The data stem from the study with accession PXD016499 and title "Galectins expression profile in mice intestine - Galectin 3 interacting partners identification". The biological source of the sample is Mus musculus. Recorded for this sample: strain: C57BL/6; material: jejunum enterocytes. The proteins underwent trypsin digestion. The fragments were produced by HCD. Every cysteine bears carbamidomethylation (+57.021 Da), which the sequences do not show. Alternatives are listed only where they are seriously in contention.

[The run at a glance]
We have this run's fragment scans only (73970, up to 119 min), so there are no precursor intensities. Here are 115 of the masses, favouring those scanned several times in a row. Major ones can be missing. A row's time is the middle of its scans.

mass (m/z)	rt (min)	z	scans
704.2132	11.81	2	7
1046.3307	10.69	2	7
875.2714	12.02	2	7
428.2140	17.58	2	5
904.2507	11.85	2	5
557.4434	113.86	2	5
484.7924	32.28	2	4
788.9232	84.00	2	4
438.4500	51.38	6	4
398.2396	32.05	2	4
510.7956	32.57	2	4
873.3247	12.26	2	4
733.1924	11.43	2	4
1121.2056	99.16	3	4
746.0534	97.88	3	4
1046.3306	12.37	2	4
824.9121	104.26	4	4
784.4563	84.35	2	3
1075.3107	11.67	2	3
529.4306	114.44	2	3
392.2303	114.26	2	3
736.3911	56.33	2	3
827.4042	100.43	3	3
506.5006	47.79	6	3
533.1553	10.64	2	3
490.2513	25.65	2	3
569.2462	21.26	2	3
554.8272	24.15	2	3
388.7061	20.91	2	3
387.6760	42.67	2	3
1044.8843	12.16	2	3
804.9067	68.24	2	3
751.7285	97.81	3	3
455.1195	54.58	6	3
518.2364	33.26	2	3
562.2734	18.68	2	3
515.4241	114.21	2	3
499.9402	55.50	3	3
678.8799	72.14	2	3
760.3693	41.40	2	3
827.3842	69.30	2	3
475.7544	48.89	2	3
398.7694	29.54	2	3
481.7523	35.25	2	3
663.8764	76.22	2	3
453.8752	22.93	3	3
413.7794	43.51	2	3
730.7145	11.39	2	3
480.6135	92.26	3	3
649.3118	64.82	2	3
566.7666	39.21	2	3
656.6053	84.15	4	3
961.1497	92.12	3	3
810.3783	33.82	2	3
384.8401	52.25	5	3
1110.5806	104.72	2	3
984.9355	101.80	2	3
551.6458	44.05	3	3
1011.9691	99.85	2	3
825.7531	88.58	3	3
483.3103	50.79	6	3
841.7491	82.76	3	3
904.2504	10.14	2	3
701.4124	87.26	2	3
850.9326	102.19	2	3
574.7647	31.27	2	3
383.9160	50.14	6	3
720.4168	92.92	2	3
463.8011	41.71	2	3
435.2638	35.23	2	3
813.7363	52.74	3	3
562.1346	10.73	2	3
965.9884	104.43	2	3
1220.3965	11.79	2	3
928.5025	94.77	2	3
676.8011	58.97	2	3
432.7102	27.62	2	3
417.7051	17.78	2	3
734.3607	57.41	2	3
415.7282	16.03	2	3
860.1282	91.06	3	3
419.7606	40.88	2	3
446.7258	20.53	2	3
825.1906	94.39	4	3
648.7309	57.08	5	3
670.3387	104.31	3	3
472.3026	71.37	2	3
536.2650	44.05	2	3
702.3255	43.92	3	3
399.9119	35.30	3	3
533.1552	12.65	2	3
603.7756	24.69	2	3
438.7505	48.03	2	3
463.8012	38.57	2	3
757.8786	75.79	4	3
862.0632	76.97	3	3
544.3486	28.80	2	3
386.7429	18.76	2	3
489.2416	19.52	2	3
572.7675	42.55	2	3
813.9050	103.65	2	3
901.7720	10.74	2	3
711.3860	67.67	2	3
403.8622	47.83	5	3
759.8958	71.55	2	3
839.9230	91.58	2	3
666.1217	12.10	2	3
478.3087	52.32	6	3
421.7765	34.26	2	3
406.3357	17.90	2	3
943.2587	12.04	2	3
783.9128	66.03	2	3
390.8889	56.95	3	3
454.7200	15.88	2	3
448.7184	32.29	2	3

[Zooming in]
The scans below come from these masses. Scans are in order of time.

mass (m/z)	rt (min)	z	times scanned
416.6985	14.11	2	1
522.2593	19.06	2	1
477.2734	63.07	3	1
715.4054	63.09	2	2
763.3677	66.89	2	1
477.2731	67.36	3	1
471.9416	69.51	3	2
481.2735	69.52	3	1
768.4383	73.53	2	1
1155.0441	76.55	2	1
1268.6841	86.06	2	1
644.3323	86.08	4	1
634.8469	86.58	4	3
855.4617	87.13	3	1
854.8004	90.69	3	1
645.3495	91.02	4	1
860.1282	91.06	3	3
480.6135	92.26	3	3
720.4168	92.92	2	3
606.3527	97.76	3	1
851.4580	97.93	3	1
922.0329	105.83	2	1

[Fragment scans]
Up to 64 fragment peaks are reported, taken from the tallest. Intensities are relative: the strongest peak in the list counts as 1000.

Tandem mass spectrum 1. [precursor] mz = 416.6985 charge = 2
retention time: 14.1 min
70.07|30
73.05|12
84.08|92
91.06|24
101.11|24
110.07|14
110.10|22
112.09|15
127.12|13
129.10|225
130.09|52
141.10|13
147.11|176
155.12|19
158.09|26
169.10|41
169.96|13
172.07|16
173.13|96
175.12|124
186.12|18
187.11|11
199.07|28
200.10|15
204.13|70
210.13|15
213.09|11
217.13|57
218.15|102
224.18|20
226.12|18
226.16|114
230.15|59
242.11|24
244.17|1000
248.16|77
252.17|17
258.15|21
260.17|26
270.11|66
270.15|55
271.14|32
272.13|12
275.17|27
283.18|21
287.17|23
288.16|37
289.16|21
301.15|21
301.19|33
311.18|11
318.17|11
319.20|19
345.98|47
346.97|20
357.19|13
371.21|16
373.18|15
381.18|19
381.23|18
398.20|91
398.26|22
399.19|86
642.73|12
What each peak is:
y(1): 175.12
y(2): 289.16
b(2): 186.12
b(3): 301.15
y(1)-NH3: 158.09
b(2)-NH3: 169.10
a(1): 101.11
imm K-NH3: 84.08
imm R-NH3: 112.09
Sequences that fit:
#1 KGDDQNR (probable, 90%)

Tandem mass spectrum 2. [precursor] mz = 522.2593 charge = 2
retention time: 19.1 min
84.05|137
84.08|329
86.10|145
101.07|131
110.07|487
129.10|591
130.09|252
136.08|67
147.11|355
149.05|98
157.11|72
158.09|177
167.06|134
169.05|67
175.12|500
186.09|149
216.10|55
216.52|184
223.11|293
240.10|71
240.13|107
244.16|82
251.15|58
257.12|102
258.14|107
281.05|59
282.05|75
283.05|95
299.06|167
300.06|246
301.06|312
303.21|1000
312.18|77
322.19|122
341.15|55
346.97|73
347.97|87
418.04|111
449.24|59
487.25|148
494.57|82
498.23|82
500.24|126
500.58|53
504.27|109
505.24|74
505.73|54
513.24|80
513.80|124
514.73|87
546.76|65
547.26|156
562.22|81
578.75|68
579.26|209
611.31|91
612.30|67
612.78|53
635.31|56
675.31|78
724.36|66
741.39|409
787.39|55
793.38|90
What each peak is:
y(1): 147.11
y(5): 487.25
y(9): 787.39
b(2): 186.09
b(3): 257.12
y(1)-H2O: 129.10
y(1)-NH3: 130.09
b(3)-NH3: 240.10
a(2): 158.09
imm K-NH3: 84.08
Sequences that fit:
#1 NAAAASAPGADK (probable, 90%)

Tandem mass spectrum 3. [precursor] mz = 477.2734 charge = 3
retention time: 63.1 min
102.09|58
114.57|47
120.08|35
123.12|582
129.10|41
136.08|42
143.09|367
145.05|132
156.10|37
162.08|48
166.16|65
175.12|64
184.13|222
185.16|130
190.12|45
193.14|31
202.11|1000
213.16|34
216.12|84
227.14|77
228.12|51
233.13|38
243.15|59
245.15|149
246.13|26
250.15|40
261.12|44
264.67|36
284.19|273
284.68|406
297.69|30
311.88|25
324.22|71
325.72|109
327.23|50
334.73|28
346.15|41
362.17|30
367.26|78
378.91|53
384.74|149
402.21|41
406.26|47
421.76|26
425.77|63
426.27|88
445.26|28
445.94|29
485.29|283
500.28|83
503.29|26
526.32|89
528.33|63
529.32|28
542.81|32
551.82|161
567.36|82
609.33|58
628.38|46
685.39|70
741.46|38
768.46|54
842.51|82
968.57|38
What each peak is:
y(1): 175.12
y(4): 500.28
y(5): 628.38
y(6): 741.46
y(7): 842.51
y(7)++: 421.76
y(9)++: 551.82
y(10)++: 609.33
b(2): 213.16
y(9)-H2O++: 542.81
a(2): 185.16
imm F: 120.08
Sequences that fit:
#1 VLDP[+15.9949]FTIKPLDR (unlikely, 35%)
#2 another sequence or form (likely, 65%)

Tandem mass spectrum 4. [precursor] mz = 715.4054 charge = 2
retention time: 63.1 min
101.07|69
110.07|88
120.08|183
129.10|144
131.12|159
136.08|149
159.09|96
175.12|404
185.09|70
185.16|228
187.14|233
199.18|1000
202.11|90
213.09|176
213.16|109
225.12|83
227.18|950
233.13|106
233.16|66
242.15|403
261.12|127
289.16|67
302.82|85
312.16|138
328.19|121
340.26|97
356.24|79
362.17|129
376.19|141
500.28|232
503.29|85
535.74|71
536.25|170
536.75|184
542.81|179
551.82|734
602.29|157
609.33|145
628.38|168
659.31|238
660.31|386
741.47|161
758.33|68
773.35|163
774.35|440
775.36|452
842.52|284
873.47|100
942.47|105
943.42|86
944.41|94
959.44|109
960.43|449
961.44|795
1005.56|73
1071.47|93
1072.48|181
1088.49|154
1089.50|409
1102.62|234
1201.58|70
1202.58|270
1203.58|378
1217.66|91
What each peak is: none made
Sequences that fit: no peptide assigned

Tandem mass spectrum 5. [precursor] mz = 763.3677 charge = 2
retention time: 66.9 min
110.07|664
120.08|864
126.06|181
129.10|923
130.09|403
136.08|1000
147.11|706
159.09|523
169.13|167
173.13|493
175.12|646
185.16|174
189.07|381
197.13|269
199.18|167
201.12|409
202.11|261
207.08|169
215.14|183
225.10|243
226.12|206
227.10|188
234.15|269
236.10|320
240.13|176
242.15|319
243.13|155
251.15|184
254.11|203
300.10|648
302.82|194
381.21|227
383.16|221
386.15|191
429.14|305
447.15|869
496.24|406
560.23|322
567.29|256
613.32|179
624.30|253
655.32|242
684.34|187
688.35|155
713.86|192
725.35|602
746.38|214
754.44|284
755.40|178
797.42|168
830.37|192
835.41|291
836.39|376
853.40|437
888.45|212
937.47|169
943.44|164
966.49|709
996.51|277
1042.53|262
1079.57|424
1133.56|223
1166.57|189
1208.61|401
What each peak is:
y(1): 147.11
y(2): 234.15
y(3): 381.21
y(4): 496.24
y(5): 624.30
y(6): 725.35
y(7): 853.40
y(8): 966.49
y(9): 1079.57
y(10): 1208.61
b(3): 447.15
b(4): 560.23
y(1)-H2O: 129.10
y(1)-NH3: 130.09
y(7)-NH3: 836.39
b(2)-CH4SO: 254.11
b(2)-H2O: 300.10
b(3)-CH4SO: 383.16
b(3)-H2O: 429.14
int(EL-CO): 215.14
int(LQ): 242.15
int(EL): 243.13
imm F: 120.08
Sequences that fit:
#1 [+42.0106]-M[+15.9949]QELLQTQDFSK (likely, 80%)
#2 another sequence or form (unlikely, 20%)

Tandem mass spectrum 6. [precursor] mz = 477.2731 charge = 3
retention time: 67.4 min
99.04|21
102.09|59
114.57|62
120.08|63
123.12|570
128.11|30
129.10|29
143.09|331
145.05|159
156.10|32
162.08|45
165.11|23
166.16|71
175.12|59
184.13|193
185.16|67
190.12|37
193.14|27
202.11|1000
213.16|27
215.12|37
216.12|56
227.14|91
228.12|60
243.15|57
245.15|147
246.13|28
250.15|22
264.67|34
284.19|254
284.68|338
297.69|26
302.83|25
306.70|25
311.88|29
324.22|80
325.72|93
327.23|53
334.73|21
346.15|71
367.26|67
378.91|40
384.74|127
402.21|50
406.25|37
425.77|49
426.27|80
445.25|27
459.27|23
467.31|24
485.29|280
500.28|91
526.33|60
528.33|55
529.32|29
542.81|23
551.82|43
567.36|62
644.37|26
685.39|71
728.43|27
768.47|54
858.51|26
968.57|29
What each peak is: none made
Sequences that fit: no confident match

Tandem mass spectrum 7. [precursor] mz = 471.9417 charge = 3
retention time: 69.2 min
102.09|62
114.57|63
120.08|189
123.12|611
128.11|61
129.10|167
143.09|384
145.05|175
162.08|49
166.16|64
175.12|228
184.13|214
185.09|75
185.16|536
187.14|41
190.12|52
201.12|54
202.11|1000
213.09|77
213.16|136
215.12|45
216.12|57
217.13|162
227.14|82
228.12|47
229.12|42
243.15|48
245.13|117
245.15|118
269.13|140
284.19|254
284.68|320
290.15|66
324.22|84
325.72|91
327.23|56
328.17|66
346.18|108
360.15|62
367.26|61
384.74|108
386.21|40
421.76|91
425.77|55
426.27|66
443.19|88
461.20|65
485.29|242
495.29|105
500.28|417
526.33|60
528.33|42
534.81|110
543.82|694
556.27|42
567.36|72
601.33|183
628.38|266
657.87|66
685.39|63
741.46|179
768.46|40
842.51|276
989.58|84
What each peak is:
y(1): 175.12
y(2): 290.15
y(4): 500.28
y(5): 628.38
y(6): 741.46
y(7): 842.51
y(7)++: 421.76
y(8): 989.58
y(8)++: 495.29
y(9)++: 543.82
y(10)++: 601.33
y(11)++: 657.87
b(2): 213.16
y(9)-H2O++: 534.81
a(2): 185.16
int(DPF): 360.15
int(DPFT): 461.20
imm F: 120.08
Sequences that fit:
#1 VLDPFTIKPLDR (confident, 99%)

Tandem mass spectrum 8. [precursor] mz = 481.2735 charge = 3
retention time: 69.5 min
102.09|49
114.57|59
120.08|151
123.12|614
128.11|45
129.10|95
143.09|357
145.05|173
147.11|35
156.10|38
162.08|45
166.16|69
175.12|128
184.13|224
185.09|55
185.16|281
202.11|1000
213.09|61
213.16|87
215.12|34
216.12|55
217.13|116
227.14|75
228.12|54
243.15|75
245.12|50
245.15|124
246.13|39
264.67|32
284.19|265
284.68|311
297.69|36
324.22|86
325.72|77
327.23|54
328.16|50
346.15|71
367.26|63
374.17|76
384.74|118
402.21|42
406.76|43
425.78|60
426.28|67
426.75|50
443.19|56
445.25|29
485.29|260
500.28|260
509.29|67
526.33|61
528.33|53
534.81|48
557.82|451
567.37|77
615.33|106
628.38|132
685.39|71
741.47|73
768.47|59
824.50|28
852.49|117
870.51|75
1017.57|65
Against scan 7, the neutral mass is about 28.00 Da heavier. Shared peaks include that scan's b(2), y(1), y(4), y(5) and y(6). Moved by the same mass, divided by the ion's charge: scan 7's y(7) to 870.51, y(8) to 1017.57, y(8)++ to 509.29, y(9)++ to 557.82, y(10)++ to 615.33.
What each peak is:
y(1): 175.12
y(4): 500.28
y(5): 628.38
y(6): 741.47
y(7): 870.51
y(8): 1017.57
y(8)++: 509.29
y(9)++: 557.82
y(10)++: 615.33
b(2): 213.16
y(7)-H2O: 852.49
y(7)-H2O++: 426.75
a(2): 185.16
int(PFT[+27.9949]): 374.17
imm F: 120.08
Sequences that fit:
#1 VLDPFT[+27.9949]IKPLDR (probable, 90%)

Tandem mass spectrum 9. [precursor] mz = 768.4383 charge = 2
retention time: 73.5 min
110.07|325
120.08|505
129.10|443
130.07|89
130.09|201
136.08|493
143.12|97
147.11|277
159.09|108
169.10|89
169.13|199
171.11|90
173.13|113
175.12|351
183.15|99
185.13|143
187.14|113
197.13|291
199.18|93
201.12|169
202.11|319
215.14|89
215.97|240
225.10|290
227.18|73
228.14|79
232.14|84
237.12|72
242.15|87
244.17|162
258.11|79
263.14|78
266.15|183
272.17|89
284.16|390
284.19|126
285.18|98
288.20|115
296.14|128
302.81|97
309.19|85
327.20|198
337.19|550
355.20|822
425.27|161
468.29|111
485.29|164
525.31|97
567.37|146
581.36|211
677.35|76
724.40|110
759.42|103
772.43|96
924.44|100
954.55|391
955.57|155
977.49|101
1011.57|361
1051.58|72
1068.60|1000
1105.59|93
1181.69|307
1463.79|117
What each peak is:
y(1): 175.12
y(2): 288.20
y(3): 425.27
y(5): 581.36
y(8): 954.55
y(9): 1011.57
y(10): 1068.60
y(11): 1181.69
b(2): 197.13
b(3): 284.16
b(4): 355.20
b(5): 468.29
b(6): 525.31
y(10)-NH3: 1051.58
b(3)-H2O: 266.15
b(4)-H2O: 337.19
a(2): 169.13
a(4): 327.20
int(LG-CO): 143.12
int(LG): 171.11
int(AL): 185.13
int(LGG): 228.14
int(ALG): 242.15
imm H: 110.07
imm Y: 136.08
Sequences that fit:
#1 [+26.0157]-LGSALGGPYLGVHLR (probable, 85%)
#2 another sequence or form (unlikely, 15%)

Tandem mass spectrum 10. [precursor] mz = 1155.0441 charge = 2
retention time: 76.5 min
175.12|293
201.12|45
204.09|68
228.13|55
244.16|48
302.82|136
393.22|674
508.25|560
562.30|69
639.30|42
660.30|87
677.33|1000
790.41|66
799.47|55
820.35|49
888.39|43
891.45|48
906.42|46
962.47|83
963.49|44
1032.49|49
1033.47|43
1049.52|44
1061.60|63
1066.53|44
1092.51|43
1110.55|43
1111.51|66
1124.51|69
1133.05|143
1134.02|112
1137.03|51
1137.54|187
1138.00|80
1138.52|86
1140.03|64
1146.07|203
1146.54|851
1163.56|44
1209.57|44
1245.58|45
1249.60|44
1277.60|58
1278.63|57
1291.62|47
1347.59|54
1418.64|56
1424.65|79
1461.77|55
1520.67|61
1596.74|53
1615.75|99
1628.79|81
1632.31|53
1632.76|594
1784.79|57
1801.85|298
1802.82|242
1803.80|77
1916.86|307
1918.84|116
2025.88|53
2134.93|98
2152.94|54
What each peak is:
y(1): 175.12
y(3): 393.22
y(4): 508.25
y(8): 1032.49
y(9): 1146.54
y(11): 1347.59
y(12): 1418.64
y(14): 1632.76
b(4): 562.30
b(5): 677.33
b(6): 790.41
b(7): 891.45
b(9): 1049.52
b(10): 1163.56
b(11): 1277.60
b(11)++: 639.30
b(12): 1424.65
b(15): 1801.85
b(16): 1916.86
y(14)-NH3: 1615.75
b(5)-NH3: 660.30
b(15)-NH3: 1784.79
Sequences that fit:
#1 REYLDLTASNNFYVDDFAR (confident, 99%)

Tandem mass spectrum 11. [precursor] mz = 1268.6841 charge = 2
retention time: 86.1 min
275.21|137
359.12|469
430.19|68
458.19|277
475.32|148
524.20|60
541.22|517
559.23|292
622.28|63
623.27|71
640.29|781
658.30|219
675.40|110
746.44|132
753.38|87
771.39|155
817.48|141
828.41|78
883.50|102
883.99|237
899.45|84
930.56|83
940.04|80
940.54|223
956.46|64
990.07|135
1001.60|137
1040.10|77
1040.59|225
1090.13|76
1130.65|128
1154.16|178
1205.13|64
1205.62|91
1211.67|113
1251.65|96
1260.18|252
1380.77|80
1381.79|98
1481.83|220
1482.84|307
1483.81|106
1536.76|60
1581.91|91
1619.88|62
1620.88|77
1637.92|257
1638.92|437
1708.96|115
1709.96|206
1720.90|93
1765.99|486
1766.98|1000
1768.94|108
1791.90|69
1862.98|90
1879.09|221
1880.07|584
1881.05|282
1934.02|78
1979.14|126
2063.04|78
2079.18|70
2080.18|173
What each peak is:
y(2): 275.21
y(4): 475.32
y(6): 675.40
y(7): 746.44
y(8): 817.48
y(9): 930.56
y(10): 1001.60
y(11): 1130.65
y(13): 1380.77
y(14): 1481.83
y(16): 1637.92
y(17): 1708.96
y(18): 1765.99
y(18)++: 883.50
y(19): 1879.09
y(19)++: 940.04
y(21): 2079.18
y(21)++: 1040.10
b(3): 359.12
b(4): 458.19
b(5): 559.23
b(6): 658.30
b(7): 771.39
b(8): 828.41
b(9): 899.45
b(10): 956.46
y(16)-NH3: 1620.88
b(5)-H2O: 541.22
b(6)-H2O: 640.29
b(7)-H2O: 753.38
b(13)-H2O: 1251.65
a(4): 430.19
precursor-NH3++: 1260.18
y(14) isotope: 1482.84
y(16) isotope: 1638.92
y(17) isotope: 1709.96
Sequences that fit:
#1 DDQVTVIGAGVTLHEALAAAESLKK (confident, 99%)

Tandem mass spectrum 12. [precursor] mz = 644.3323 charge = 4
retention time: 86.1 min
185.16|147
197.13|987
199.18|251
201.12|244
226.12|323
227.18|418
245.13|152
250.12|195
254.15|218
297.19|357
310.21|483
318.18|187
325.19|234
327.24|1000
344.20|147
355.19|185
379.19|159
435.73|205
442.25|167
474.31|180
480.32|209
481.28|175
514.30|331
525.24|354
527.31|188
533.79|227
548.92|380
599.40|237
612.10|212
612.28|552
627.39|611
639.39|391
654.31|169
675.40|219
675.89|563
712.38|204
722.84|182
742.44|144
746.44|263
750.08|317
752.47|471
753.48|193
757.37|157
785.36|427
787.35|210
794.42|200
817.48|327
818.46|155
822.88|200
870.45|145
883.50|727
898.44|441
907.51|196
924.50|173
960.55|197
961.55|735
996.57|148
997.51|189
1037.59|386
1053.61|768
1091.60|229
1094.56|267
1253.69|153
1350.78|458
What each peak is:
y(6): 675.40
y(7): 746.44
y(8): 817.48
y(18)++: 883.50
b(14)++: 722.84
b(15)++: 787.35
b(16)++: 822.88
Sequences that fit:
#1 DDQVTVIGAGVTLHEALAAAESLKK, carrying a calcium ion in place of two protons (+37.947 Da) at an undetermined site (possible, 40%)
#2 another sequence or form (possible, 60%)

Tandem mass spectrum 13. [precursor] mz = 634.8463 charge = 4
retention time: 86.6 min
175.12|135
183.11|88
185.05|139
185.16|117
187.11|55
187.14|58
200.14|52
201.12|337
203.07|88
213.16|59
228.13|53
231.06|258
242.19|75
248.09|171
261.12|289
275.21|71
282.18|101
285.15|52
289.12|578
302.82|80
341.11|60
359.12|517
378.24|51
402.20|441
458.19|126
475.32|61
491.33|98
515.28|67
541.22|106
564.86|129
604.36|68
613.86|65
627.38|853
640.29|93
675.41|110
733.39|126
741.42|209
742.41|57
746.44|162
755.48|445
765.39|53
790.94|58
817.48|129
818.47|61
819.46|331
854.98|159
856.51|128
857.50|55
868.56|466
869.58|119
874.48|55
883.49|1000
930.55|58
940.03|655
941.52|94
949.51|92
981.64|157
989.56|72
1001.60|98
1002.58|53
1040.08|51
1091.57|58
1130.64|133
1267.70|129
The same neutral mass as scan 11, at another charge. Recurring here: that scan's y(7), y(8), y(9), y(10), y(11), y(18)++, y(19)++ and y(21)++.
What each peak is:
y(2): 275.21
y(4): 475.32
y(5): 604.36
y(6): 675.41
y(7): 746.44
y(8): 817.48
y(9): 930.55
y(10): 1001.60
y(11): 1130.64
y(12): 1267.70
y(14)++: 741.42
y(15)++: 790.94
y(16)++: 819.46
y(17)++: 854.98
y(18)++: 883.49
y(19)++: 940.03
y(20)++: 989.56
y(21)++: 1040.08
b(2): 231.06
b(3): 359.12
b(4): 458.19
y(18)-H2O++: 874.48
b(3)-H2O: 341.11
b(5)-H2O: 541.22
b(6)-H2O: 640.29
a(2): 203.07
int(VT-H2O): 183.11
int(VI-CO): 185.16
int(QV-CO): 200.14
int(VT): 201.12
int(VI): 213.16
int(QV): 228.13
int(LK): 242.19
int(GAGV): 285.15
Sequences that fit:
#1 DDQVTVIGAGVTLHEALAAAESLKK (confident, 99%)

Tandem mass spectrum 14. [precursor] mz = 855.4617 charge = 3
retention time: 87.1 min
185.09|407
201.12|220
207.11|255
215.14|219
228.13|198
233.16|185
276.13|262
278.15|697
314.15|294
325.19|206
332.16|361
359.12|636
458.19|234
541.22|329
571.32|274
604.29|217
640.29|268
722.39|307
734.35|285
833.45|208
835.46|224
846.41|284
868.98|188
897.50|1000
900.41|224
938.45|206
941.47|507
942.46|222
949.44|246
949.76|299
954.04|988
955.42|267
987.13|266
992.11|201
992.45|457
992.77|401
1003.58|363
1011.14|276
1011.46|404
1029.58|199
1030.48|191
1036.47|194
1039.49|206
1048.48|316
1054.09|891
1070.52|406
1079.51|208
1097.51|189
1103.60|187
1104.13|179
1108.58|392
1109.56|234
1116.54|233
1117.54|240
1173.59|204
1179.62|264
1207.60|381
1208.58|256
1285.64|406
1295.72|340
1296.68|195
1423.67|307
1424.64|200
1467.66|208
What each peak is:
y(10): 1029.58
y(12): 1295.72
y(16)++: 833.45
y(17)++: 868.98
y(18)++: 897.50
y(19)++: 954.04
y(20)++: 1003.58
y(21)++: 1054.09
b(3): 359.12
b(4): 458.19
b(5)-H2O: 541.22
b(6)-H2O: 640.29
b(10)-H2O: 938.45
int(AGV): 228.13
Sequences that fit:
#1 DDQVTVIGAGVTLHEALAAAES[+27.9949]LKK (unlikely, 25%)
#2 DDQVTVIGAGVTLHEALAAAESLKK[+27.9949] (unlikely, 10%)
#3 another sequence or form (likely, 65%)
Too few site-determining ions to place the modification firmly.

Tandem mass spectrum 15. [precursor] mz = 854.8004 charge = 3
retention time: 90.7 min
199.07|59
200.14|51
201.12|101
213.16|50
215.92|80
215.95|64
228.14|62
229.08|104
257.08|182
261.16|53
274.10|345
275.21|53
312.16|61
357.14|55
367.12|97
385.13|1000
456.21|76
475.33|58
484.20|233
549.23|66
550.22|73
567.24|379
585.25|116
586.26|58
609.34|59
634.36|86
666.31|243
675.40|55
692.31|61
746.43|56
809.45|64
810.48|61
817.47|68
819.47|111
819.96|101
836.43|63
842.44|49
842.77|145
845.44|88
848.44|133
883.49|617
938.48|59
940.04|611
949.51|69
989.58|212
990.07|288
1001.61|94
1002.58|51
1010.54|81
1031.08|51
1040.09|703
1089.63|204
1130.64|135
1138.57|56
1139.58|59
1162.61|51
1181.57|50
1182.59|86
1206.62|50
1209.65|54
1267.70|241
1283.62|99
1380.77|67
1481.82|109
Relative to scan 13, the neutral mass is about 26.02 Da heavier. Recurring here: scan 13's y(10), y(11), y(12), y(16)++, y(18)++, y(19)++, y(20)++ and y(21)++. Shifted by that mass: that scan's b(2) to 257.08, b(3) to 385.13, b(4) to 484.20.
What each peak is:
y(2): 275.21
y(4): 475.33
y(6): 675.40
y(7): 746.43
y(8): 817.47
y(10): 1001.61
y(11): 1130.64
y(12): 1267.70
y(12)++: 634.36
y(13): 1380.77
y(14): 1481.82
y(16)++: 819.47
y(18)++: 883.49
y(19)++: 940.04
y(20)++: 989.58
y(21)++: 1040.09
y(22)++: 1089.63
b(2): 257.08
b(3): 385.13
b(4): 484.20
b(5): 585.25
b(12): 1182.59
y(21)-H2O++: 1031.08
b(3)-H2O: 367.12
b(5)-H2O: 567.24
b(6)-H2O: 666.31
b(8)-H2O: 836.43
a(2): 229.08
a(3): 357.14
a(4): 456.21
int(QV-CO): 200.14
int(VT): 201.12
int(VI): 213.16
int(QV): 228.14
y(20)++ isotope: 990.07
Sequences that fit:
#1 [+26.0157]-DDQVTVIGAGVTLHEALAAAESLKK (probable, 85%)
#2 another sequence or form (unlikely, 15%)

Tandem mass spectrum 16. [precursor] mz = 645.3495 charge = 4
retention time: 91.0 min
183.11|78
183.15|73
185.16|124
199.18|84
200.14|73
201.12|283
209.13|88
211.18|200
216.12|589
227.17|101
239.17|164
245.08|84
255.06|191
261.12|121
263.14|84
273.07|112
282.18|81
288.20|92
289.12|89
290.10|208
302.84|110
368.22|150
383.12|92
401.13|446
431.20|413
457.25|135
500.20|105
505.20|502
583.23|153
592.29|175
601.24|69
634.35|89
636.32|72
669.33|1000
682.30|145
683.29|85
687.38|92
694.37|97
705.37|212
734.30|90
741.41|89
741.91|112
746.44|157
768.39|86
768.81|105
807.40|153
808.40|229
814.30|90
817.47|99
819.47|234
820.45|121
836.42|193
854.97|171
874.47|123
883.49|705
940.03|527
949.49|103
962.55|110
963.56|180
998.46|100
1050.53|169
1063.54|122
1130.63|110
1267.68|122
Relative to scan 13, this peptide measures about 42.01 Da heavier. The peaks in common include that scan's y(8), y(11), y(12), y(14)++, y(16)++, y(17)++, y(18)++ and y(19)++. Shifted by that mass: that scan's b(2) to 273.07, b(3) to 401.13, b(4) to 500.20.
What each peak is:
y(7): 746.44
y(8): 817.47
y(11): 1130.63
y(12): 1267.68
y(12)++: 634.35
y(14)++: 741.41
y(16)++: 819.47
y(17)++: 854.97
y(18)++: 883.49
y(19)++: 940.03
b(2): 273.07
b(3): 401.13
b(4): 500.20
b(5): 601.24
b(10): 998.46
y(18)-H2O++: 874.47
b(2)-H2O: 255.06
b(3)-H2O: 383.12
b(5)-H2O: 583.23
b(6)-H2O: 682.30
b(6)-NH3: 683.29
a(2): 245.08
y(14)++ isotope: 741.91
Sequences that fit:
#1 [+42.0106]-DDQVTVIGAGVTLHEALAAAESLKK (possible, 50%)
#2 another sequence or form (possible, 50%)

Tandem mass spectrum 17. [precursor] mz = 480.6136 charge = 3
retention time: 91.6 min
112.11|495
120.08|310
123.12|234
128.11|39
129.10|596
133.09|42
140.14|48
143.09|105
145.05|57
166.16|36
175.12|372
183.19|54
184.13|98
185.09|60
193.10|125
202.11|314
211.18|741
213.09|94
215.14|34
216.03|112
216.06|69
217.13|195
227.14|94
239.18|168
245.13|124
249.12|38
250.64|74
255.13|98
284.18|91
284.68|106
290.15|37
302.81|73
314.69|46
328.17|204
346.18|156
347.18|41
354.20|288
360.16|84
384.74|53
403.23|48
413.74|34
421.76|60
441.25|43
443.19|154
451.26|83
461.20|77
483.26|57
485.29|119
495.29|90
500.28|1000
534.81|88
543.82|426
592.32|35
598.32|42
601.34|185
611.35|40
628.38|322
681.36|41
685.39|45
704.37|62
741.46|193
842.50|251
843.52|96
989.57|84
Compared with scan 7, the neutral mass is about 26.02 Da heavier. The peaks in common include that scan's y(5), y(6), y(7), y(7)++, y(8), y(8)++, y(9)++ and y(10)++. Moved by the same mass: scan 7's b(2) to 239.18.
What each peak is:
y(1): 175.12
y(2): 290.15
y(3): 403.23
y(4): 500.28
y(4)++: 250.64
y(5): 628.38
y(5)++: 314.69
y(6): 741.46
y(7): 842.50
y(7)++: 421.76
y(8): 989.57
y(8)++: 495.29
y(9)++: 543.82
y(10)++: 601.34
b(2): 239.18
b(3): 354.20
b(4): 451.26
b(5): 598.32
y(4)-NH3: 483.26
y(5)-NH3: 611.35
y(9)-H2O++: 534.81
y(10)-H2O++: 592.32
b(6)-H2O: 681.36
a(2): 211.18
int(DP-CO): 185.09
int(DP): 213.09
int(TI): 215.14
int(PF-CO): 217.13
int(PF): 245.13
int(FT): 249.12
int(PFT-H2O): 328.17
int(PFT): 346.18
int(DPF): 360.16
int(DPFT): 461.20
imm F: 120.08
Sequences that fit:
#1 [+26.0157]-VLDPFTIKPLDR (probable, 85%)
#2 another sequence or form (unlikely, 15%)

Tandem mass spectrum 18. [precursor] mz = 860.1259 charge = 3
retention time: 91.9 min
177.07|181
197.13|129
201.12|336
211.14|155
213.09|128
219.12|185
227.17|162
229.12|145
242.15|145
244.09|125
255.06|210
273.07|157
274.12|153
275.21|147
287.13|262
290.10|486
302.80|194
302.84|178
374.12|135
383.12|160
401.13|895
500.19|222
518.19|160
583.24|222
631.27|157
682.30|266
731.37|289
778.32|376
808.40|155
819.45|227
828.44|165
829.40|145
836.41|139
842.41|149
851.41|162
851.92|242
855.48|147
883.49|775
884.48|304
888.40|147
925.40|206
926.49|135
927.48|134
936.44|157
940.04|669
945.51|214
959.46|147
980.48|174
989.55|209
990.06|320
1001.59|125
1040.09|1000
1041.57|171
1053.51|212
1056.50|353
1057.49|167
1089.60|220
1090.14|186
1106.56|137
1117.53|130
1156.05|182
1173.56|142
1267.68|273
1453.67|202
What each peak is: none made
Sequences that fit: no reliable match

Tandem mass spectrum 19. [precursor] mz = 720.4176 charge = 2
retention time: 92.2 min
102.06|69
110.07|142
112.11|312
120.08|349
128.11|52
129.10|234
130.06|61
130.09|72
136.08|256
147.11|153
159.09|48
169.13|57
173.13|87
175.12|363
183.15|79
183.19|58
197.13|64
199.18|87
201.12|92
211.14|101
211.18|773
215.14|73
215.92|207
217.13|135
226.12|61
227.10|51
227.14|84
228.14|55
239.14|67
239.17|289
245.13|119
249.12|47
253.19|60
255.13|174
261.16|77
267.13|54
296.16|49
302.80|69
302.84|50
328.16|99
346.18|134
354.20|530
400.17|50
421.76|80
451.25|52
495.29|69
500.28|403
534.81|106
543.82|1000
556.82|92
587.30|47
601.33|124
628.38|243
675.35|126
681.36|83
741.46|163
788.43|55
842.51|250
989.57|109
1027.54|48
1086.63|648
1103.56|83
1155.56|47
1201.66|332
The same neutral mass as scan 17, at another charge. The peaks in common include scan 17's y(5), y(6), y(7), y(7)++, y(8), y(8)++, y(9)++ and y(10)++.
What each peak is:
y(1): 175.12
y(4): 500.28
y(5): 628.38
y(6): 741.46
y(7): 842.51
y(7)++: 421.76
y(8): 989.57
y(8)++: 495.29
y(9): 1086.63
y(9)++: 543.82
y(10): 1201.66
y(10)++: 601.33
b(2): 239.17
b(3): 354.20
b(4): 451.25
y(9)-H2O++: 534.81
b(6)-H2O: 681.36
a(2): 211.18
int(PL-CO): 183.15
int(TI-H2O): 197.13
int(PL): 211.14
int(TI): 215.14
int(PF-CO): 217.13
int(PF): 245.13
int(FT): 249.12
int(PFT-H2O): 328.16
int(PFT): 346.18
imm F: 120.08
Sequences that fit:
#1 [+26.0157]-VLDPFTIKPLDR (probable, 85%)
#2 another sequence or form (unlikely, 15%)

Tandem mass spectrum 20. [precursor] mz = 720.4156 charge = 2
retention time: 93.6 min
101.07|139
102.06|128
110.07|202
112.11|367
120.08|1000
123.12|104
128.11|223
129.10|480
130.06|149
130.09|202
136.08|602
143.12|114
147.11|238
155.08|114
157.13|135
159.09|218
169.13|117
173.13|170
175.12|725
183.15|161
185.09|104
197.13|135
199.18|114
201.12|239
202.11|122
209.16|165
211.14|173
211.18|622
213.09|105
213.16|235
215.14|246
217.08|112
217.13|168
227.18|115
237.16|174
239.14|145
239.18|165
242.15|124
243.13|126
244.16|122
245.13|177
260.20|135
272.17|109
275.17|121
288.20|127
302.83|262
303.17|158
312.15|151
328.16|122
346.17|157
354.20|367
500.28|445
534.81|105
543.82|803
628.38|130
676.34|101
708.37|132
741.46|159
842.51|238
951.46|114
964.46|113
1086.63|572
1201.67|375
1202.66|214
The same neutral mass as scan 17, in a different charge state, but 2 min later. The peaks in common include scan 17's b(2), b(3), y(1), y(4), y(5), y(6), y(7) and y(9)++.
What each peak is:
y(1): 175.12
y(4): 500.28
y(5): 628.38
y(6): 741.46
y(7): 842.51
y(9): 1086.63
y(9)++: 543.82
b(2): 239.18
b(3): 354.20
y(9)-H2O++: 534.81
a(2): 211.18
int(PFT-H2O): 328.16
int(PFT): 346.17
imm F: 120.08
Sequences that fit:
#1 [+26.0157]-VLDPFTIKPLDR (probable, 85%)
#2 another sequence or form (unlikely, 15%)

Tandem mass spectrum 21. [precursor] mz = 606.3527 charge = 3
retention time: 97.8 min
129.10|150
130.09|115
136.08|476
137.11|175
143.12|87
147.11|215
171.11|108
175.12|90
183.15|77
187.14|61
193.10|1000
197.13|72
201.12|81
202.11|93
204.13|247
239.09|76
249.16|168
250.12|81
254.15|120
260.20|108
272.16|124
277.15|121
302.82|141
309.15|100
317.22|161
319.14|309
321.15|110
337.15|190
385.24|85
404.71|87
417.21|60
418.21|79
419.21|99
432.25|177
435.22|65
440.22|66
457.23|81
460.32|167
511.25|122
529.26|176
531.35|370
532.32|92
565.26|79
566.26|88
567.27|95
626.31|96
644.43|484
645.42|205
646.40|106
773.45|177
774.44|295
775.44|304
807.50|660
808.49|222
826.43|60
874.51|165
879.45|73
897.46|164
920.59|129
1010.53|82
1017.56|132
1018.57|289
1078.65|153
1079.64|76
What each peak is:
y(1): 147.11
y(2): 260.20
y(3)++: 187.14
y(4): 460.32
y(5): 531.35
y(6): 644.43
y(7): 807.50
y(8): 920.59
y(10): 1078.65
b(2): 171.11
b(5): 529.26
b(6): 626.31
b(8): 826.43
b(9): 897.46
b(10): 1010.53
y(1)-H2O: 129.10
y(1)-NH3: 130.09
b(5)-H2O: 511.25
b(9)-H2O: 879.45
a(2): 143.12
a(3): 272.16
int(LSAL): 385.24
int(SALY): 435.22
imm Y: 136.08
Sequences that fit:
#1 VAEQTPLSALYLASLIK (confident, 99%)

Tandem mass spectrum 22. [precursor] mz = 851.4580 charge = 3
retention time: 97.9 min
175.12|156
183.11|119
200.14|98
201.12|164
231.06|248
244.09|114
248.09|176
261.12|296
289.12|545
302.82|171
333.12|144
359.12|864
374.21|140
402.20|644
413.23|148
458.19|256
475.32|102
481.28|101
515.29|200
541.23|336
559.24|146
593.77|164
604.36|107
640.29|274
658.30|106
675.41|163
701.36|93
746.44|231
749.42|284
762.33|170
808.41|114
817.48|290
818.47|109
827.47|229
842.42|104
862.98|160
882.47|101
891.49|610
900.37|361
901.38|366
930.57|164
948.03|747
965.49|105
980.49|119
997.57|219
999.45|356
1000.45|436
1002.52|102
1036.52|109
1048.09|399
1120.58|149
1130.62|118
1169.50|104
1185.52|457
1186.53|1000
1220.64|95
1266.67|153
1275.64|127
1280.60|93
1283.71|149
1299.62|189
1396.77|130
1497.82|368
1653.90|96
Relative to scan 13, this peptide measures about 16.00 Da heavier. Shared peaks include that scan's b(4), y(4), y(5), y(6), y(7), y(8), y(9) and y(11). Moved by the same mass, divided by the ion's charge: that scan's y(12) to 1283.71, y(14)++ to 749.42, y(16)++ to 827.47, y(17)++ to 862.98, y(18)++ to 891.49.
What each peak is:
y(4): 475.32
y(5): 604.36
y(6): 675.41
y(7): 746.44
y(8): 817.48
y(9): 930.57
y(11): 1130.62
y(12): 1283.71
y(13): 1396.77
y(14): 1497.82
y(14)++: 749.42
y(16): 1653.90
y(16)++: 827.47
y(17)++: 862.98
y(18)++: 891.49
y(19)++: 948.03
y(20)++: 997.57
y(21)++: 1048.09
b(2): 231.06
b(3): 359.12
b(4): 458.19
b(5): 559.24
b(6): 658.30
y(12)-NH3: 1266.67
y(16)-H2O++: 818.47
y(18)-H2O++: 882.47
b(5)-H2O: 541.23
b(6)-H2O: 640.29
int(VT-H2O): 183.11
int(VT): 201.12
int(DQ): 244.09
Sequences that fit:
#1 DDQVTVIGAGVTLH[+15.9949]EALAAAESLKK (probable, 90%)

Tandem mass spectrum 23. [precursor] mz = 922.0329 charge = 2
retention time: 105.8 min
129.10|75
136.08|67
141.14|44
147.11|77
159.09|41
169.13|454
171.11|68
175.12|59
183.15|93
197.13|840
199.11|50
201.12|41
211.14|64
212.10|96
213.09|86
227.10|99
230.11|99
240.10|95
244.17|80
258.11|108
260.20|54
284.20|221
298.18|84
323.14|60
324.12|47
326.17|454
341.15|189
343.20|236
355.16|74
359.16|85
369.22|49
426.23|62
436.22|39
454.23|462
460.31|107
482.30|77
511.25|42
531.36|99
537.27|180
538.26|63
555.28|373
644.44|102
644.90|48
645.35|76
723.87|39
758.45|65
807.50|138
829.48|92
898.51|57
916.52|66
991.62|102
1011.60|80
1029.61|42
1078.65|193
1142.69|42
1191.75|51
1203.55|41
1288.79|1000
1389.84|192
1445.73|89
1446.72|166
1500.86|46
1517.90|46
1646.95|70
Compared with scan 21, this peptide measures about 26.01 Da heavier. Shared peaks include scan 21's y(1), y(2), y(4), y(5), y(6), y(7) and y(10). Shifted by that mass: scan 21's b(2) to 197.13, b(5) to 555.28.
What each peak is:
y(1): 147.11
y(2): 260.20
y(4): 460.31
y(5): 531.36
y(6): 644.44
y(7): 807.50
y(9): 991.62
y(10): 1078.65
y(11): 1191.75
y(12): 1288.79
y(12)++: 644.90
y(13): 1389.84
y(14): 1517.90
y(15): 1646.95
b(2): 197.13
b(3): 326.17
b(4): 454.23
b(5): 555.28
y(1)-H2O: 129.10
y(14)-NH3: 1500.86
b(4)-H2O: 436.22
b(5)-H2O: 537.27
a(2): 169.13
a(3): 298.18
a(4): 426.23
int(TP-CO): 171.11
int(PL-CO): 183.15
int(TP): 199.11
int(LS): 201.12
int(PL): 211.14
int(QT-H2O): 212.10
int(QT): 230.11
int(EQ-H2O): 240.10
int(EQ): 258.11
int(EQT-H2O): 341.15
int(EQT): 359.16
int(PLSA): 369.22
int(PLSAL): 482.30
imm Y: 136.08
Sequences that fit:
#1 [+26.0157]-VAEQTPLSALYLASLIK (probable, 85%)
#2 another sequence or form (unlikely, 15%)

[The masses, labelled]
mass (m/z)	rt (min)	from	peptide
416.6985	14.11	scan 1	KGDDQNR
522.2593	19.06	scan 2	NAAAASAPGADK
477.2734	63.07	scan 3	VLDP[+15.9949]FTIKPLDR (only a guess)
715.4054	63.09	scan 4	unknown
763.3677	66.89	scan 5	[+42.0106]-M[+15.9949]QELLQTQDFSK (uncertain)
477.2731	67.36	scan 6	unknown
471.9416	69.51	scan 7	VLDPFTIKPLDR
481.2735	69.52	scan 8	VLDPFT[+27.9949]IKPLDR
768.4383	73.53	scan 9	[+26.0157]-LGSALGGPYLGVHLR
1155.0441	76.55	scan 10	REYLDLTASNNFYVDDFAR
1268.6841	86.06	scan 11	DDQVTVIGAGVTLHEALAAAESLKK
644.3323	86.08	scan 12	DDQVTVIGAGVTLHEALAAAESLKK with a calcium ion in place of two protons (+37.947 Da); the site is not settled (only a guess)
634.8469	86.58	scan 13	DDQVTVIGAGVTLHEALAAAESLKK
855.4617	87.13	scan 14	DDQVTVIGAGVTLHEALAAAES[+27.9949]LKK (only a guess)
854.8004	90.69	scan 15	[+26.0157]-DDQVTVIGAGVTLHEALAAAESLKK
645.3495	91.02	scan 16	[+42.0106]-DDQVTVIGAGVTLHEALAAAESLKK (uncertain)
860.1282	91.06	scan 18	unknown
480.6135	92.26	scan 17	[+26.0157]-VLDPFTIKPLDR
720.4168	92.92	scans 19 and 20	[+26.0157]-VLDPFTIKPLDR
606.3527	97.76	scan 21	VAEQTPLSALYLASLIK
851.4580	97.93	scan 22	DDQVTVIGAGVTLH[+15.9949]EALAAAESLKK
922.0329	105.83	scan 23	[+26.0157]-VAEQTPLSALYLASLIK